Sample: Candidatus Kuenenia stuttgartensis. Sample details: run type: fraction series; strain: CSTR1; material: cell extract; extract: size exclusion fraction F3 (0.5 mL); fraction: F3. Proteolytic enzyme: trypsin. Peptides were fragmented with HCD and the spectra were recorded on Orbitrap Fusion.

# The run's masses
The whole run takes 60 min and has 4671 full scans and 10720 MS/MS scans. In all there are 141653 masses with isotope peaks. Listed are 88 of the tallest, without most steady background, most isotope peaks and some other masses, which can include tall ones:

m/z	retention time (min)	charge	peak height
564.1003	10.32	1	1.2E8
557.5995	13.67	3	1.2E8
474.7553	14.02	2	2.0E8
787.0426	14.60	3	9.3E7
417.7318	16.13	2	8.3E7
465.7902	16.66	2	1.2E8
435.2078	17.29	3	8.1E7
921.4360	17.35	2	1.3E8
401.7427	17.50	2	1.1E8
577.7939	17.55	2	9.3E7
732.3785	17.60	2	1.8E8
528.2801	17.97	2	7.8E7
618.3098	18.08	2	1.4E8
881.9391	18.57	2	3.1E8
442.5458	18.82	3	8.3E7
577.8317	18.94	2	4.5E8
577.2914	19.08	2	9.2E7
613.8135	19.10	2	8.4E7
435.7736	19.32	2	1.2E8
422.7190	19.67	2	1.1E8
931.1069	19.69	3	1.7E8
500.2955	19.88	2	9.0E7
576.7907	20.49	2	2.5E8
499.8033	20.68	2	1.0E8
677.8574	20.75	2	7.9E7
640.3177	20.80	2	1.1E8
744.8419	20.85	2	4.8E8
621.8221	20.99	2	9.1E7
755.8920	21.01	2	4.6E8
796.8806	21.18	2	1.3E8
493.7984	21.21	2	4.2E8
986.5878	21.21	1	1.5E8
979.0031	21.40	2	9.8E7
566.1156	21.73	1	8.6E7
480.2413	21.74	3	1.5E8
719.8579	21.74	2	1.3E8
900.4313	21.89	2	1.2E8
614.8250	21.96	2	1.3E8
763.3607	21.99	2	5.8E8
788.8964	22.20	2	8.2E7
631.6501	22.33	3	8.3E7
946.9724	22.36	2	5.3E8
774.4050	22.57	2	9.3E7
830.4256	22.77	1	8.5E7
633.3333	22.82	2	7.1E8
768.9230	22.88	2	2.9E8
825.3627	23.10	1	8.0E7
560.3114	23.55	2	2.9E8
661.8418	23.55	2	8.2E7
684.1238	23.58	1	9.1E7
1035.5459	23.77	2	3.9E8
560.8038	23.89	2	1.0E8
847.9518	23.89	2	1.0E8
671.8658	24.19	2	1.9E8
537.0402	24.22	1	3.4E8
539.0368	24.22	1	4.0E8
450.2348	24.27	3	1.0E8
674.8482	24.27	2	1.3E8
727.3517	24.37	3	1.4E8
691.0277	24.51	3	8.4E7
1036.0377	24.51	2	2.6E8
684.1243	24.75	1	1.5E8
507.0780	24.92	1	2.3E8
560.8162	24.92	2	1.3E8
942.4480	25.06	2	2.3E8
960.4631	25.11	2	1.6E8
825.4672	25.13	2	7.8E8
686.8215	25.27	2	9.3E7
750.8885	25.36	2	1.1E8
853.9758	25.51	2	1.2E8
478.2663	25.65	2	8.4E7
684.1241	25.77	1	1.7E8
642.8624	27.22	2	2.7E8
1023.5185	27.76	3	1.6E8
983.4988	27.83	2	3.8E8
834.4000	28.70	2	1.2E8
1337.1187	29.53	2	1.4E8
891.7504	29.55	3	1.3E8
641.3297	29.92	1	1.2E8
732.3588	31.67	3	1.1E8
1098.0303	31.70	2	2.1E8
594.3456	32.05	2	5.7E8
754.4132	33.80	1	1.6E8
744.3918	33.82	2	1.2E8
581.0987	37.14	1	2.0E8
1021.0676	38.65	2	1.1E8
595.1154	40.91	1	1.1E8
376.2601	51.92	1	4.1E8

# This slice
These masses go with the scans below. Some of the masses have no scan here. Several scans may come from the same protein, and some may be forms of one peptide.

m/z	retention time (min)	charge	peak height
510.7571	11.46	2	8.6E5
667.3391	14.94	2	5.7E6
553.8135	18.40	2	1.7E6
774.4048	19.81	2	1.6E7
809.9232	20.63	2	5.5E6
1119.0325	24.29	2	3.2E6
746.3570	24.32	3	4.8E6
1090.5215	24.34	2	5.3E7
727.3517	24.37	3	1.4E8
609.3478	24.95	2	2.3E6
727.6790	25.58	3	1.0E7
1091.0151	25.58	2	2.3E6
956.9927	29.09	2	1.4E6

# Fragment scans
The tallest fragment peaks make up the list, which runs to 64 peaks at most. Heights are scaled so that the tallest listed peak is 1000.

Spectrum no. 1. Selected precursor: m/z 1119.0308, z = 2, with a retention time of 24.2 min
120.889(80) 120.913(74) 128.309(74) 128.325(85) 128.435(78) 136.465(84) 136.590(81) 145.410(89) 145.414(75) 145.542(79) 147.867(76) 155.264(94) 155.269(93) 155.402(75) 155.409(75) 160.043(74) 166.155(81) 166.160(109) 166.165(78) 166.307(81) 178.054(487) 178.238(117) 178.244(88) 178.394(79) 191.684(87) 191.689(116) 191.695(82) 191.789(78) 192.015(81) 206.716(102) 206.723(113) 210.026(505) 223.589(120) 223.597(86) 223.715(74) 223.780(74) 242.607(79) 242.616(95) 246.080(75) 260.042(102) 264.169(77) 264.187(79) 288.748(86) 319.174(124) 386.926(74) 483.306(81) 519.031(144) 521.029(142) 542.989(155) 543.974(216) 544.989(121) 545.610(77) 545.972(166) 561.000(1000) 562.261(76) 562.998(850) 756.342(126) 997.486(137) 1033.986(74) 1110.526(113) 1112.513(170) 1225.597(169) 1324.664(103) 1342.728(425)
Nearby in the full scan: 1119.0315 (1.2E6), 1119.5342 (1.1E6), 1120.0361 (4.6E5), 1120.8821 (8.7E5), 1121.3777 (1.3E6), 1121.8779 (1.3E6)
Interpreted peaks:
319.174 y3
562.261 y5
756.342 y6
997.486 y8
1033.986 y18(2+)
1110.526 parent-NH3(2+)
1112.513 y9
1225.597 y10
1324.664 y11
Peptide: VAGYSNSSFVIDLQH[+57.0215]QDGSR (low)
Protein: S-layer protein (KsCSTR_09970, A0A6G7GLF5, Kuenenia stuttgartiensis), if the peptide is right

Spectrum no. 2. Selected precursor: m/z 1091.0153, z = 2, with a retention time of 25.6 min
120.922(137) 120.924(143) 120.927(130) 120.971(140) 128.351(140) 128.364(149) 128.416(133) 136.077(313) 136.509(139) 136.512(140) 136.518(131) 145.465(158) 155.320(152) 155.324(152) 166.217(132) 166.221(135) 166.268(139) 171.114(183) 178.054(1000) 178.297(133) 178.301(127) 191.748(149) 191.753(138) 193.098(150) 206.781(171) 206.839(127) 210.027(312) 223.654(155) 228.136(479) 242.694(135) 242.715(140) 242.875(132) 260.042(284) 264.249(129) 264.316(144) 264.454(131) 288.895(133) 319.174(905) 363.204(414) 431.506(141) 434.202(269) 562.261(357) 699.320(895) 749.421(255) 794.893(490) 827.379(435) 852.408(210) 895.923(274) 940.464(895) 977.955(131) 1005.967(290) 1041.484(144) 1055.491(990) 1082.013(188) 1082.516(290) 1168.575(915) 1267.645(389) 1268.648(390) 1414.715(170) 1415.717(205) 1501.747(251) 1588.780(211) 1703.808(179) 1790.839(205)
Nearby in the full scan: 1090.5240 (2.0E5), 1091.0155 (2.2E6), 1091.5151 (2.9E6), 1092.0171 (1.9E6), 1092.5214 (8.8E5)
Interpreted peaks:
136.077 imm. Y
171.114 b2
228.136 b3
319.174 y3
434.202 y4
562.261 y5
699.320 y6
794.893 y14(2+)
827.379 y7
852.408 y15(2+)
895.923 y16(2+)
940.464 y8
1005.967 y18(2+)
1041.484 y19(2+)
1055.491 y9
1082.013 parent-H2O(2+)
1082.516 parent-NH3(2+)
1168.575 y10
1267.645 y11
1268.648 y11 M+1
1414.715 y12
1415.717 y12 M+1
1501.747 y13
1588.780 y14
1703.808 y15
1790.839 y16
Peptide: VAGYSN[+0.9840]SSFVIDLQHQDGSR (high)
Protein: S-layer protein (KsCSTR_09970, A0A6G7GLF5, Kuenenia stuttgartiensis)

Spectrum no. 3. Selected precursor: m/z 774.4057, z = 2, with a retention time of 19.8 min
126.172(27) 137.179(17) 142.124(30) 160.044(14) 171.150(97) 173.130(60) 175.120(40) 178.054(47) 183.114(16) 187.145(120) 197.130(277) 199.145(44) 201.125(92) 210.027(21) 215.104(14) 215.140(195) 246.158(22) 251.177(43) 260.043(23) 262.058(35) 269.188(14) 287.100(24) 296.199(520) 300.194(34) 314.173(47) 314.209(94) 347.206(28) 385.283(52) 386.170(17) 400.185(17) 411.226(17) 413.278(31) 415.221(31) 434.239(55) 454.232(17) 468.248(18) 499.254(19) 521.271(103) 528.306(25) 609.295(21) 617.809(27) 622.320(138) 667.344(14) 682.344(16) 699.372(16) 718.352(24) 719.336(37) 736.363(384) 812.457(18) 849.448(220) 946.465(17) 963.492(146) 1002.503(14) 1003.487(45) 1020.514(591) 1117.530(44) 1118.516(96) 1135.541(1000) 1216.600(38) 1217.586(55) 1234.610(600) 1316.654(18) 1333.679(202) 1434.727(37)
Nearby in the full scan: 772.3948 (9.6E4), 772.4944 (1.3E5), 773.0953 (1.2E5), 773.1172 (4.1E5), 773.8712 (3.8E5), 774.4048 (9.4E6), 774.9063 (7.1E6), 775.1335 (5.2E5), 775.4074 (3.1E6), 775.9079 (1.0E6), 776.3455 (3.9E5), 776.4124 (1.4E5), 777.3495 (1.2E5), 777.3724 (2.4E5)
Interpreted peaks:
171.150 int(VV-CO)
173.130 int(TV-CO)
175.120 y1
183.114 int(TV-H2O)
187.145 a2
197.130 b2-H2O
199.145 int(VV)
201.125 int(TV)
215.104 int(VD)
215.140 b2
246.158 y2
287.100 int(DGN)
296.199 b3-H2O
300.194 int(TVV)
314.173 int(VVD)
314.209 b3
347.206 y3
385.283 a4
386.170 int(VDGN)
400.185 int(DGNL)
413.278 b4
415.221 int(TVVD)
434.239 y4
521.271 y5
528.306 b5
609.295 y12-NH3(2+)
617.809 y12(2+)
622.320 y6
667.344 y13(2+)
682.344 b7-NH3
699.372 b7
718.352 y7-H2O
719.336 y7-NH3
736.363 y7
812.457 b8
849.448 y8
946.465 y9-NH3
963.492 y9
1002.503 y10-H2O
1003.487 y10-NH3
1020.514 y10
1117.530 y11-H2O
1118.516 y11-NH3
1135.541 y11
1216.600 y12-H2O
1217.586 y12-NH3
1234.610 y12
1316.654 y13-NH3
1333.679 y13
1434.727 y14
Peptide: ITVVDGNLNTSSTAR (high)
Protein: S-layer protein (KsCSTR_09970, A0A6G7GLF5, Kuenenia stuttgartiensis)

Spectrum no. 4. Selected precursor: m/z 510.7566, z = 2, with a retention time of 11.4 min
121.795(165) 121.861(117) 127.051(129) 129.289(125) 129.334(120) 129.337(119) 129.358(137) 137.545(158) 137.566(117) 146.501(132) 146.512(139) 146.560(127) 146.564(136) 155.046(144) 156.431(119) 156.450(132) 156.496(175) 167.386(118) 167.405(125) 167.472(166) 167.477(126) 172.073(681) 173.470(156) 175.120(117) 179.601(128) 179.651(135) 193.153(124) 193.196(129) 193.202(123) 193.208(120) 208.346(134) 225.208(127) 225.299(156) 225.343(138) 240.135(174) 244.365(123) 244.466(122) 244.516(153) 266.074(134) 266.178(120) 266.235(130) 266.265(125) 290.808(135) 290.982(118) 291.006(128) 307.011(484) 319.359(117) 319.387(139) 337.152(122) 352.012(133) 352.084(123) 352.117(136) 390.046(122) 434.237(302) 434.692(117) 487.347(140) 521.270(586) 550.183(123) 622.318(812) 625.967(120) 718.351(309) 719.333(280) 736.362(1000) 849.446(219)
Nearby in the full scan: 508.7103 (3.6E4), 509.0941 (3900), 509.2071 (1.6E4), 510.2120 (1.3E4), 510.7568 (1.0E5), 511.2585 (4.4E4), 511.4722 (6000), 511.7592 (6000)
Relative to scan 3, this peptide measures about 527.30 Da lighter. The peaks in common include scan 3's y1, y4, y5, y6, y7 and y8. Moved by the same mass: scan 3's b7 to 172.073 (b2 here).
Interpreted peaks:
155.046 b2-NH3
172.073 b2
175.120 y1
434.237 y4
521.270 y5
622.318 y6
718.351 y7-H2O
719.333 y7-NH3
736.362 y7
849.446 y8
Peptide: GNLNTSSTAR (high)
Protein: S-layer protein (KsCSTR_09970, A0A6G7GLF5, Kuenenia stuttgartiensis)

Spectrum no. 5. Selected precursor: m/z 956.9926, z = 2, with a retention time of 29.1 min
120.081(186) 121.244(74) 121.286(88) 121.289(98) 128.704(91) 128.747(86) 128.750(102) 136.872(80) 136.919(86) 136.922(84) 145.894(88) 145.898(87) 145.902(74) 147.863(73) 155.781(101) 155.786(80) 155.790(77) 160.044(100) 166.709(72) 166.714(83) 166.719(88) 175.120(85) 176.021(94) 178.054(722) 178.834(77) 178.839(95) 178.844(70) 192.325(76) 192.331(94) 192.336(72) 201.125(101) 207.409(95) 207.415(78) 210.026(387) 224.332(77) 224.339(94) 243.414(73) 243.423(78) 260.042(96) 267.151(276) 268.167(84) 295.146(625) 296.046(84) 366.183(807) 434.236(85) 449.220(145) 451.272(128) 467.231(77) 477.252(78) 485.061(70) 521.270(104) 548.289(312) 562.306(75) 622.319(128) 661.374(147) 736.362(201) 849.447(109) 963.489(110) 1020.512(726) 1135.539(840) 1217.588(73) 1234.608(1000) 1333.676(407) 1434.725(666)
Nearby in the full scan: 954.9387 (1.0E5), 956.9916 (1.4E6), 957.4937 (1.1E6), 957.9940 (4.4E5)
Relative to scan 3, this peptide measures about 365.17 Da heavier. Shared peaks include that scan's y7, y8, y9, y10, y11, y12, y13 and y14.
Interpreted peaks:
120.081 imm. F
175.120 y1
201.125 int(TV)
267.151 a2
295.146 b2
366.183 b3
434.236 y4
521.270 y5
562.306 b5-H2O
622.319 y6
661.374 b6-H2O
736.362 y7
849.447 y8
963.489 y9
1020.512 y10
1135.539 y11
1217.588 y12-NH3
1234.608 y12
1333.676 y13
1434.725 y14
Peptide: FFAITVVDGNLNTSSTAR (high)
Protein: S-layer protein (KsCSTR_09970, A0A6G7GLF5, Kuenenia stuttgartiensis)

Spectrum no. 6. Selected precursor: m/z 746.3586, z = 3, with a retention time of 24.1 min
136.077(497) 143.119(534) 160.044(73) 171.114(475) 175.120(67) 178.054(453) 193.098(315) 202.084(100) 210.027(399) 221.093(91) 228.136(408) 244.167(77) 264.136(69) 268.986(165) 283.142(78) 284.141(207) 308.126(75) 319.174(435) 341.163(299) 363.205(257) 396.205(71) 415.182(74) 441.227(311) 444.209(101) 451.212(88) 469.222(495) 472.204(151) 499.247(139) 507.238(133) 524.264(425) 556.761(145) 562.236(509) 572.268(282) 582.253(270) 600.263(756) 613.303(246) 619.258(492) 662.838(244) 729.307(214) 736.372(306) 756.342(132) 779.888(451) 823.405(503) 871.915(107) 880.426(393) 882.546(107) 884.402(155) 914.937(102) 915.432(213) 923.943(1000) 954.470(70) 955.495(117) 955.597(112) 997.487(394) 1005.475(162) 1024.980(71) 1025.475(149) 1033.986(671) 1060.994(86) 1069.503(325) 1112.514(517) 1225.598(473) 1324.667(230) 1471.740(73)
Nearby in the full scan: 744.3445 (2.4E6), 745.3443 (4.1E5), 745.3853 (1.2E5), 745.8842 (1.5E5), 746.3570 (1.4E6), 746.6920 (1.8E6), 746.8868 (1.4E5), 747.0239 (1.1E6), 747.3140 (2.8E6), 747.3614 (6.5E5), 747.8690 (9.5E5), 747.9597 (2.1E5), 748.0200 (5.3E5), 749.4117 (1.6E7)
Compared with scan 2, the neutral mass is about 56.04 Da heavier. Recurring here: that scan's b2, b3 and y3. Moved by the same mass, divided by the ion's charge: scan 2's y15(2+) to 880.426, y16(2+) to 923.943, y18(2+) to 1033.986, y19(2+) to 1069.503.
Interpreted peaks:
136.077 imm. Y
143.119 a2
171.114 b2
175.120 y1
193.098 int(GY-CO)
202.084 int(SN)
221.093 int(GY)
228.136 b3
308.126 int(GYS)
319.174 y3
499.247 y8(2+)
556.761 y9(2+)
613.303 y10(2+)
662.838 y11(2+)
736.372 y12(2+)
756.342 y6
779.888 y13(2+)
823.405 y14(2+)
871.915 y15-NH3(2+)
880.426 y15(2+)
884.402 y7
914.937 y16-H2O(2+)
915.432 y16-NH3(2+)
923.943 y16(2+)
997.487 y8
1005.475 y17(2+)
1024.980 y18-H2O(2+)
1025.475 y18-NH3(2+)
1033.986 y18(2+)
1060.994 y19-NH3(2+)
1069.503 y19(2+)
1112.514 y9
1225.598 y10
1324.667 y11
1471.740 y12
Peptide: VAGYSNSSFVIDLQH[+57.0215]QDGSR (medium) or VAGYSNSSFVIDLQHQD[+57.0215]GSR (very low)
The fragments leave the site open.
Protein: S-layer protein (KsCSTR_09970, A0A6G7GLF5, Kuenenia stuttgartiensis), if the peptide is right

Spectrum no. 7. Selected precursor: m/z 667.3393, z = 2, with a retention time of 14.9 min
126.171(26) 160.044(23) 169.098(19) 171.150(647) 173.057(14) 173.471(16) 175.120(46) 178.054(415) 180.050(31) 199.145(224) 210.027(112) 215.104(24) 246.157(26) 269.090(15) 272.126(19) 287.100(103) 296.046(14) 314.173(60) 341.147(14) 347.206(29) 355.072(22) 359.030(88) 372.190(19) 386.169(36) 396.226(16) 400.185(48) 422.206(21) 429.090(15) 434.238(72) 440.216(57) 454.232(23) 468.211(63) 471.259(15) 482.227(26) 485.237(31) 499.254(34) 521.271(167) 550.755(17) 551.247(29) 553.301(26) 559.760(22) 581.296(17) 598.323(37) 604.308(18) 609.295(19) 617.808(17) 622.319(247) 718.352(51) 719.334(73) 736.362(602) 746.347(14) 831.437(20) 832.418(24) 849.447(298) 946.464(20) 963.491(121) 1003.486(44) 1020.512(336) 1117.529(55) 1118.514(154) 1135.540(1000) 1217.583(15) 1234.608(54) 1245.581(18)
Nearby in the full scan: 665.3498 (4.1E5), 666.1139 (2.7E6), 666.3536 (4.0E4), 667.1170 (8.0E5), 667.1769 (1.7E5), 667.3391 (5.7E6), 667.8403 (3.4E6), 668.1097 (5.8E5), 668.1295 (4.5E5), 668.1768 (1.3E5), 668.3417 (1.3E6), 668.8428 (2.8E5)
Relative to scan 3, this peptide measures about 214.13 Da lighter. Recurring here: that scan's y6, y7, y8, y9, y10, y11, y12 and y12(2+). Moved by the same mass: scan 3's b4 to 199.145 (b2 here), b5 to 314.173 (b3 here), b7 to 485.237 (b5 here), b8 to 598.323 (b6 here).
Interpreted peaks:
171.150 a2
173.057 int(DG)
175.120 y1
199.145 b2
215.104 int(VD)
246.157 y2
272.126 int(VDG)
287.100 int(DGN)
314.173 b3
347.206 y3
386.169 int(VDGN)
400.185 int(DGNL)
434.238 y4
468.211 b5-NH3
485.237 b5
521.271 y5
559.760 y11-NH3(2+)
581.296 b6-NH3
598.323 b6
604.308 y6-H2O
609.295 y12-NH3(2+)
617.808 y12(2+)
622.319 y6
718.352 y7-H2O
719.334 y7-NH3
736.362 y7
831.437 y8-H2O
832.418 y8-NH3
849.447 y8
946.464 y9-NH3
963.491 y9
1003.486 y10-NH3
1020.512 y10
1117.529 y11-H2O
1118.514 y11-NH3
1135.540 y11
1217.583 y12-NH3
1234.608 y12
Peptide: VVDGNLNTSSTAR (high)
Protein: S-layer protein (KsCSTR_09970, A0A6G7GLF5, Kuenenia stuttgartiensis)

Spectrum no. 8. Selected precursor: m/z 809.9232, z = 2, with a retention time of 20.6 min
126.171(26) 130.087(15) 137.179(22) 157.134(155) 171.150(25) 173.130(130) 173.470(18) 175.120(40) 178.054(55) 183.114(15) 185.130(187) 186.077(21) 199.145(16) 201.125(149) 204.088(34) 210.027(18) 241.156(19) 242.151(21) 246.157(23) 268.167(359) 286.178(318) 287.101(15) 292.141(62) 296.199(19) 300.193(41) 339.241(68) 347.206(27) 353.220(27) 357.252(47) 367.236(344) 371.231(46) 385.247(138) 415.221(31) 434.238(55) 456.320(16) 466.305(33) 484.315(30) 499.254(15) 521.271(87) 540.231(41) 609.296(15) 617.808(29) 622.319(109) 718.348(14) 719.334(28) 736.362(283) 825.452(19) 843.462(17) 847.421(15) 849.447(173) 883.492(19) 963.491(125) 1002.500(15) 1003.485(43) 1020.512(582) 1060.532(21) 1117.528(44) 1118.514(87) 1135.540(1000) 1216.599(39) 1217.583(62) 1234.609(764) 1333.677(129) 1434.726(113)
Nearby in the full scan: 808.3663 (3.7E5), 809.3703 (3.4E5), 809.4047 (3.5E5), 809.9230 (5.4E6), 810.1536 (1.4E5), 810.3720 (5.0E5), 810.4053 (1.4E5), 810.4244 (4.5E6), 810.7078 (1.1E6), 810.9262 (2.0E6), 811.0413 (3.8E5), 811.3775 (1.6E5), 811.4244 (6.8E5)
Against scan 3, the neutral mass is about 71.03 Da heavier. Recurring here: that scan's y8, y9, y10, y11, y12, y12(2+), y13 and y14. Shifted by that mass: scan 3's b2 to 286.178 (b3 here), b3 to 385.247 (b4 here), b4 to 484.315 (b5 here), b8 to 883.492 (b9 here).
Interpreted peaks:
157.134 a2
171.150 int(VV-CO)
173.130 int(TV-CO)
175.120 y1
183.114 int(TV-H2O)
185.130 b2
199.145 int(VV)
201.125 int(TV)
246.157 y2
268.167 b3-H2O
286.178 b3
287.101 int(DGN)
300.193 int(TVV)
347.206 y3
357.252 a4
367.236 b4-H2O
385.247 b4
415.221 int(TVVD)
434.238 y4
456.320 a5
466.305 b5-H2O
484.315 b5
521.271 y5
609.296 y12-NH3(2+)
617.808 y12(2+)
622.319 y6
718.348 y7-H2O
719.334 y7-NH3
736.362 y7
849.447 y8
883.492 b9
963.491 y9
1002.500 y10-H2O
1003.485 y10-NH3
1020.512 y10
1117.528 y11-H2O
1118.514 y11-NH3
1135.540 y11
1216.599 y12-H2O
1217.583 y12-NH3
1234.609 y12
1333.677 y13
1434.726 y14
Peptide: AITVVDGNLNTSSTAR (high)
Protein: S-layer protein (KsCSTR_09970, A0A6G7GLF5, Kuenenia stuttgartiensis)

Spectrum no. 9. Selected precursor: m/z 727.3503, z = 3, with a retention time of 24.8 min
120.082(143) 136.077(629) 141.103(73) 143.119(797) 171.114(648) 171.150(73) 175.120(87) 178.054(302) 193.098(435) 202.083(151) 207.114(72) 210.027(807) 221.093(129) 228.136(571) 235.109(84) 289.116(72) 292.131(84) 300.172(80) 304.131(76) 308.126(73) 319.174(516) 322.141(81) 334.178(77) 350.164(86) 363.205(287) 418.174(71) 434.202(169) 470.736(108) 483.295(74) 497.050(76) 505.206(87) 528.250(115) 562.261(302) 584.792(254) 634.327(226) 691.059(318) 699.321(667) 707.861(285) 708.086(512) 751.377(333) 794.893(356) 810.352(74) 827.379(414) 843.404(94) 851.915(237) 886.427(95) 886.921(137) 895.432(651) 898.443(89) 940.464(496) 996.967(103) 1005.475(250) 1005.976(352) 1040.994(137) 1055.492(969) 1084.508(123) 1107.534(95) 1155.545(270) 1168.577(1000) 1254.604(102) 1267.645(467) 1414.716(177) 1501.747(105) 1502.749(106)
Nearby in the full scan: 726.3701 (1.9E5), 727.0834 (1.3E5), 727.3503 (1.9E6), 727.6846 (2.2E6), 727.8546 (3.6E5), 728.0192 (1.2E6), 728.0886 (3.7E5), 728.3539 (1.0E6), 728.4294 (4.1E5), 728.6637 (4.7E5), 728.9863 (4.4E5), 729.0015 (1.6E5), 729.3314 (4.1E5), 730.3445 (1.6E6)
Compared with scan 2, the neutral mass is about 0.99 Da lighter. The peaks in common include scan 2's y7, y8, y9, y10, y11, y12, y13 and y14(2+). Shifted by that mass, divided by the ion's charge: scan 2's y15(2+) to 851.915, y16(2+) to 895.432, y18(2+) to 1005.475, y19(2+) to 1040.994.
Interpreted peaks:
120.082 imm. F
136.077 imm. Y
143.119 a2
171.114 b2
175.120 y1
193.098 int(GY-CO)
202.083 int(SN)
207.114 int(SF-CO)
221.093 int(GY)
228.136 b3
235.109 int(SF)
289.116 int(SNS)
292.131 int(AGY)
304.131 int(SSF-H2O)
308.126 int(GYS)
319.174 y3
322.141 int(SSF)
334.178 int(SFV)
350.164 y6(2+)
434.202 y4
470.736 y8(2+)
528.250 y9(2+)
562.261 y5
584.792 y10(2+)
634.327 y11(2+)
699.321 y6
707.861 y12(2+)
751.377 y13(2+)
794.893 y14(2+)
810.352 y7-NH3
827.379 y7
843.404 y15-NH3(2+)
851.915 y15(2+)
886.427 y16-H2O(2+)
886.921 y16-NH3(2+)
895.432 y16(2+)
940.464 y8
996.967 y18-NH3(2+)
1005.475 y18(2+)
1005.976 y18(2+) M+1
1040.994 y19(2+)
1055.492 y9
1168.577 y10
1267.645 y11
1414.716 y12
1501.747 y13
1502.749 y13 M+1
Peptide: VAGYSNSSFVIDLQHQDGSR (high)
Protein: S-layer protein (KsCSTR_09970, A0A6G7GLF5, Kuenenia stuttgartiensis)

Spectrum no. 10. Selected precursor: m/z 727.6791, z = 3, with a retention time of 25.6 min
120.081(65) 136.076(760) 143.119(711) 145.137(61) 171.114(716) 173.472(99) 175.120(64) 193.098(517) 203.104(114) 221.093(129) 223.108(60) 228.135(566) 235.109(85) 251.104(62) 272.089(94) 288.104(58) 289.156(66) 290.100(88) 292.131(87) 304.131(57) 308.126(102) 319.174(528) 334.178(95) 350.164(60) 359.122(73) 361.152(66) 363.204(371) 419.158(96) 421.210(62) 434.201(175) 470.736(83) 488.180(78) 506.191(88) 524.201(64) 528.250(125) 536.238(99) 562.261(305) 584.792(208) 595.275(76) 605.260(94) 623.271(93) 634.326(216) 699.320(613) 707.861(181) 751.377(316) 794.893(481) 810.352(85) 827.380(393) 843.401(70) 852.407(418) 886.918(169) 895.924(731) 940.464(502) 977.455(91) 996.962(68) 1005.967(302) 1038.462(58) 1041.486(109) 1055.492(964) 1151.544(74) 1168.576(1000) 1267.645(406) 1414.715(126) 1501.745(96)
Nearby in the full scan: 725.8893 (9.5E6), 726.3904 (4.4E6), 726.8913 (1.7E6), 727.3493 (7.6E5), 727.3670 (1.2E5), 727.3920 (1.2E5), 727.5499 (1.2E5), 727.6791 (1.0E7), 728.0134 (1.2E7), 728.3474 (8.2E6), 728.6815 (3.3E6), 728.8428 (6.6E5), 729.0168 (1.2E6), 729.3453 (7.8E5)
The same neutral mass as scan 2, in a different charge state and at about the same time. Shared peaks include that scan's y11, y12, y13, y14(2+), y15(2+), y16(2+), y18(2+) and y19(2+).
Interpreted peaks:
120.081 imm. F
136.076 imm. Y
143.119 a2
171.114 b2
175.120 y1
193.098 int(GY-CO)
221.093 int(GY)
223.108 int(YS-CO)
228.135 b3
235.109 int(SF)
251.104 int(YS)
272.089 int(SN[+0.9840]S-H2O)
290.100 int(SN[+0.9840]S)
292.131 int(AGY)
308.126 int(GYS)
319.174 y3
334.178 int(SFV)
350.164 y6(2+)
421.210 int(SSFV)
434.201 y4
470.736 y8(2+)
528.250 y9(2+)
562.261 y5
584.792 y10(2+)
634.326 y11(2+)
699.320 y6
707.861 y12(2+)
751.377 y13(2+)
794.893 y14(2+)
810.352 y7-NH3
827.380 y7
843.401 y15-H2O(2+)
852.407 y15(2+)
886.918 y16-H2O(2+)
895.924 y16(2+)
940.464 y8
977.455 y17(2+)
996.962 y18-H2O(2+)
1005.967 y18(2+)
1038.462 y9-NH3
1041.486 y19(2+)
1055.492 y9
1151.544 y10-NH3
1168.576 y10
1267.645 y11
1414.715 y12
1501.745 y13
Peptide: VAGYSN[+0.9840]SSFVIDLQHQDGSR (high)
Protein: S-layer protein (KsCSTR_09970, A0A6G7GLF5, Kuenenia stuttgartiensis)

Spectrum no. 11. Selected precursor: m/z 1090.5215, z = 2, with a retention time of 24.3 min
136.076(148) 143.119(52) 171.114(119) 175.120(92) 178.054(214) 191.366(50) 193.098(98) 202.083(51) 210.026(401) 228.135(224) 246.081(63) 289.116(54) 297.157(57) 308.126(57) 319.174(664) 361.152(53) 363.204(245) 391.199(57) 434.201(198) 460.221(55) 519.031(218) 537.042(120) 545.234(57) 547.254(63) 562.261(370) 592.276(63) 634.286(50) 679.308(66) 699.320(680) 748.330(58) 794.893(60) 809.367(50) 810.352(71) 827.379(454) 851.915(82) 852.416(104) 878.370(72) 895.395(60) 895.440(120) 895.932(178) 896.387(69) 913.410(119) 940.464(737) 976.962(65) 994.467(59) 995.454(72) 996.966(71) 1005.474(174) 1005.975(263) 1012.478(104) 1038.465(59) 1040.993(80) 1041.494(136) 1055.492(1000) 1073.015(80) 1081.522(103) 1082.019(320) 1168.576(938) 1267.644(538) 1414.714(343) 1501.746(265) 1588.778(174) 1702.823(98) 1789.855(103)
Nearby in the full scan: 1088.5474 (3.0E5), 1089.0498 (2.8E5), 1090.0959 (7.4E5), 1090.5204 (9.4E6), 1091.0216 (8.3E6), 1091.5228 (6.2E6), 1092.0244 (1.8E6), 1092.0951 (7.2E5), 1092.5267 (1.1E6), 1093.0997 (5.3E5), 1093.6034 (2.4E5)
The same neutral mass as scan 9, in a different charge state. The peaks in common include that scan's y10, y11, y12, y13, y14(2+), y15(2+), y18(2+) and y19(2+).
Interpreted peaks:
136.076 imm. Y
143.119 a2
171.114 b2
175.120 y1
202.083 int(SN)
228.135 b3
289.116 int(SNS)
308.126 int(GYS)
319.174 y3
363.204 a4
391.199 b4
434.201 y4
460.221 b5-H2O
545.234 y5-NH3
562.261 y5
592.276 b6
679.308 b7
699.320 y6
748.330 b8-H2O
794.893 y14(2+)
809.367 y7-H2O
810.352 y7-NH3
827.379 y7
851.915 y15(2+)
852.416 y15(2+) M+1
895.395 b9-H2O
896.387 b9-NH3
913.410 b9
940.464 y8
976.962 y17(2+)
994.467 b10-H2O
995.454 b10-NH3
996.966 y18-NH3(2+)
1005.474 y18(2+)
1005.975 y18(2+) M+1
1012.478 b10
1038.465 y9-NH3
1040.993 y19(2+)
1041.494 y19(2+) M+1
1055.492 y9
1081.522 parent-H2O(2+)
1082.019 parent-NH3(2+)
1168.576 y10
1267.644 y11
1414.714 y12
1501.746 y13
1588.778 y14
1702.823 y15
1789.855 y16
Peptide: VAGYSNSSFVIDLQHQDGSR (high)
Protein: S-layer protein (KsCSTR_09970, A0A6G7GLF5, Kuenenia stuttgartiensis)

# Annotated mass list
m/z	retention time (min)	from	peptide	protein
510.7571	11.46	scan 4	GNLNTSSTAR	S-layer protein (A0A6G7GLF5)
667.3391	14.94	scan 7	VVDGNLNTSSTAR	S-layer protein (A0A6G7GLF5)
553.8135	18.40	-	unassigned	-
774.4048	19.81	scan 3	ITVVDGNLNTSSTAR	S-layer protein (A0A6G7GLF5)
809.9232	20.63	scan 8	AITVVDGNLNTSSTAR	S-layer protein (A0A6G7GLF5)
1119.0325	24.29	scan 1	VAGYSNSSFVIDLQH[+57.0215]QDGSR (only a guess)	S-layer protein (A0A6G7GLF5), if the peptide is right
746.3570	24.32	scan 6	VAGYSNSSFVIDLQH[+57.0215]QDGSR (uncertain)	S-layer protein (A0A6G7GLF5), if the peptide is right
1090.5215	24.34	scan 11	VAGYSNSSFVIDLQHQDGSR	S-layer protein (A0A6G7GLF5)
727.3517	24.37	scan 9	VAGYSNSSFVIDLQHQDGSR	S-layer protein (A0A6G7GLF5)
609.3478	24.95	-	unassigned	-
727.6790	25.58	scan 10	VAGYSN[+0.9840]SSFVIDLQHQDGSR	S-layer protein (A0A6G7GLF5)
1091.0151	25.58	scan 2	VAGYSN[+0.9840]SSFVIDLQHQDGSR	S-layer protein (A0A6G7GLF5)
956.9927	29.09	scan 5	FFAITVVDGNLNTSSTAR	S-layer protein (A0A6G7GLF5)

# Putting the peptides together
- Scans 2, 3, 4, 5, 7, 8, 9, 10 and 11: 6 peptides of S-layer protein (KsCSTR_09970, A0A6G7GLF5, Kuenenia stuttgartiensis). These scans cover residues 524-541 and 563-582 of its 1563 residues. Scans 1 and 6 may belong here too.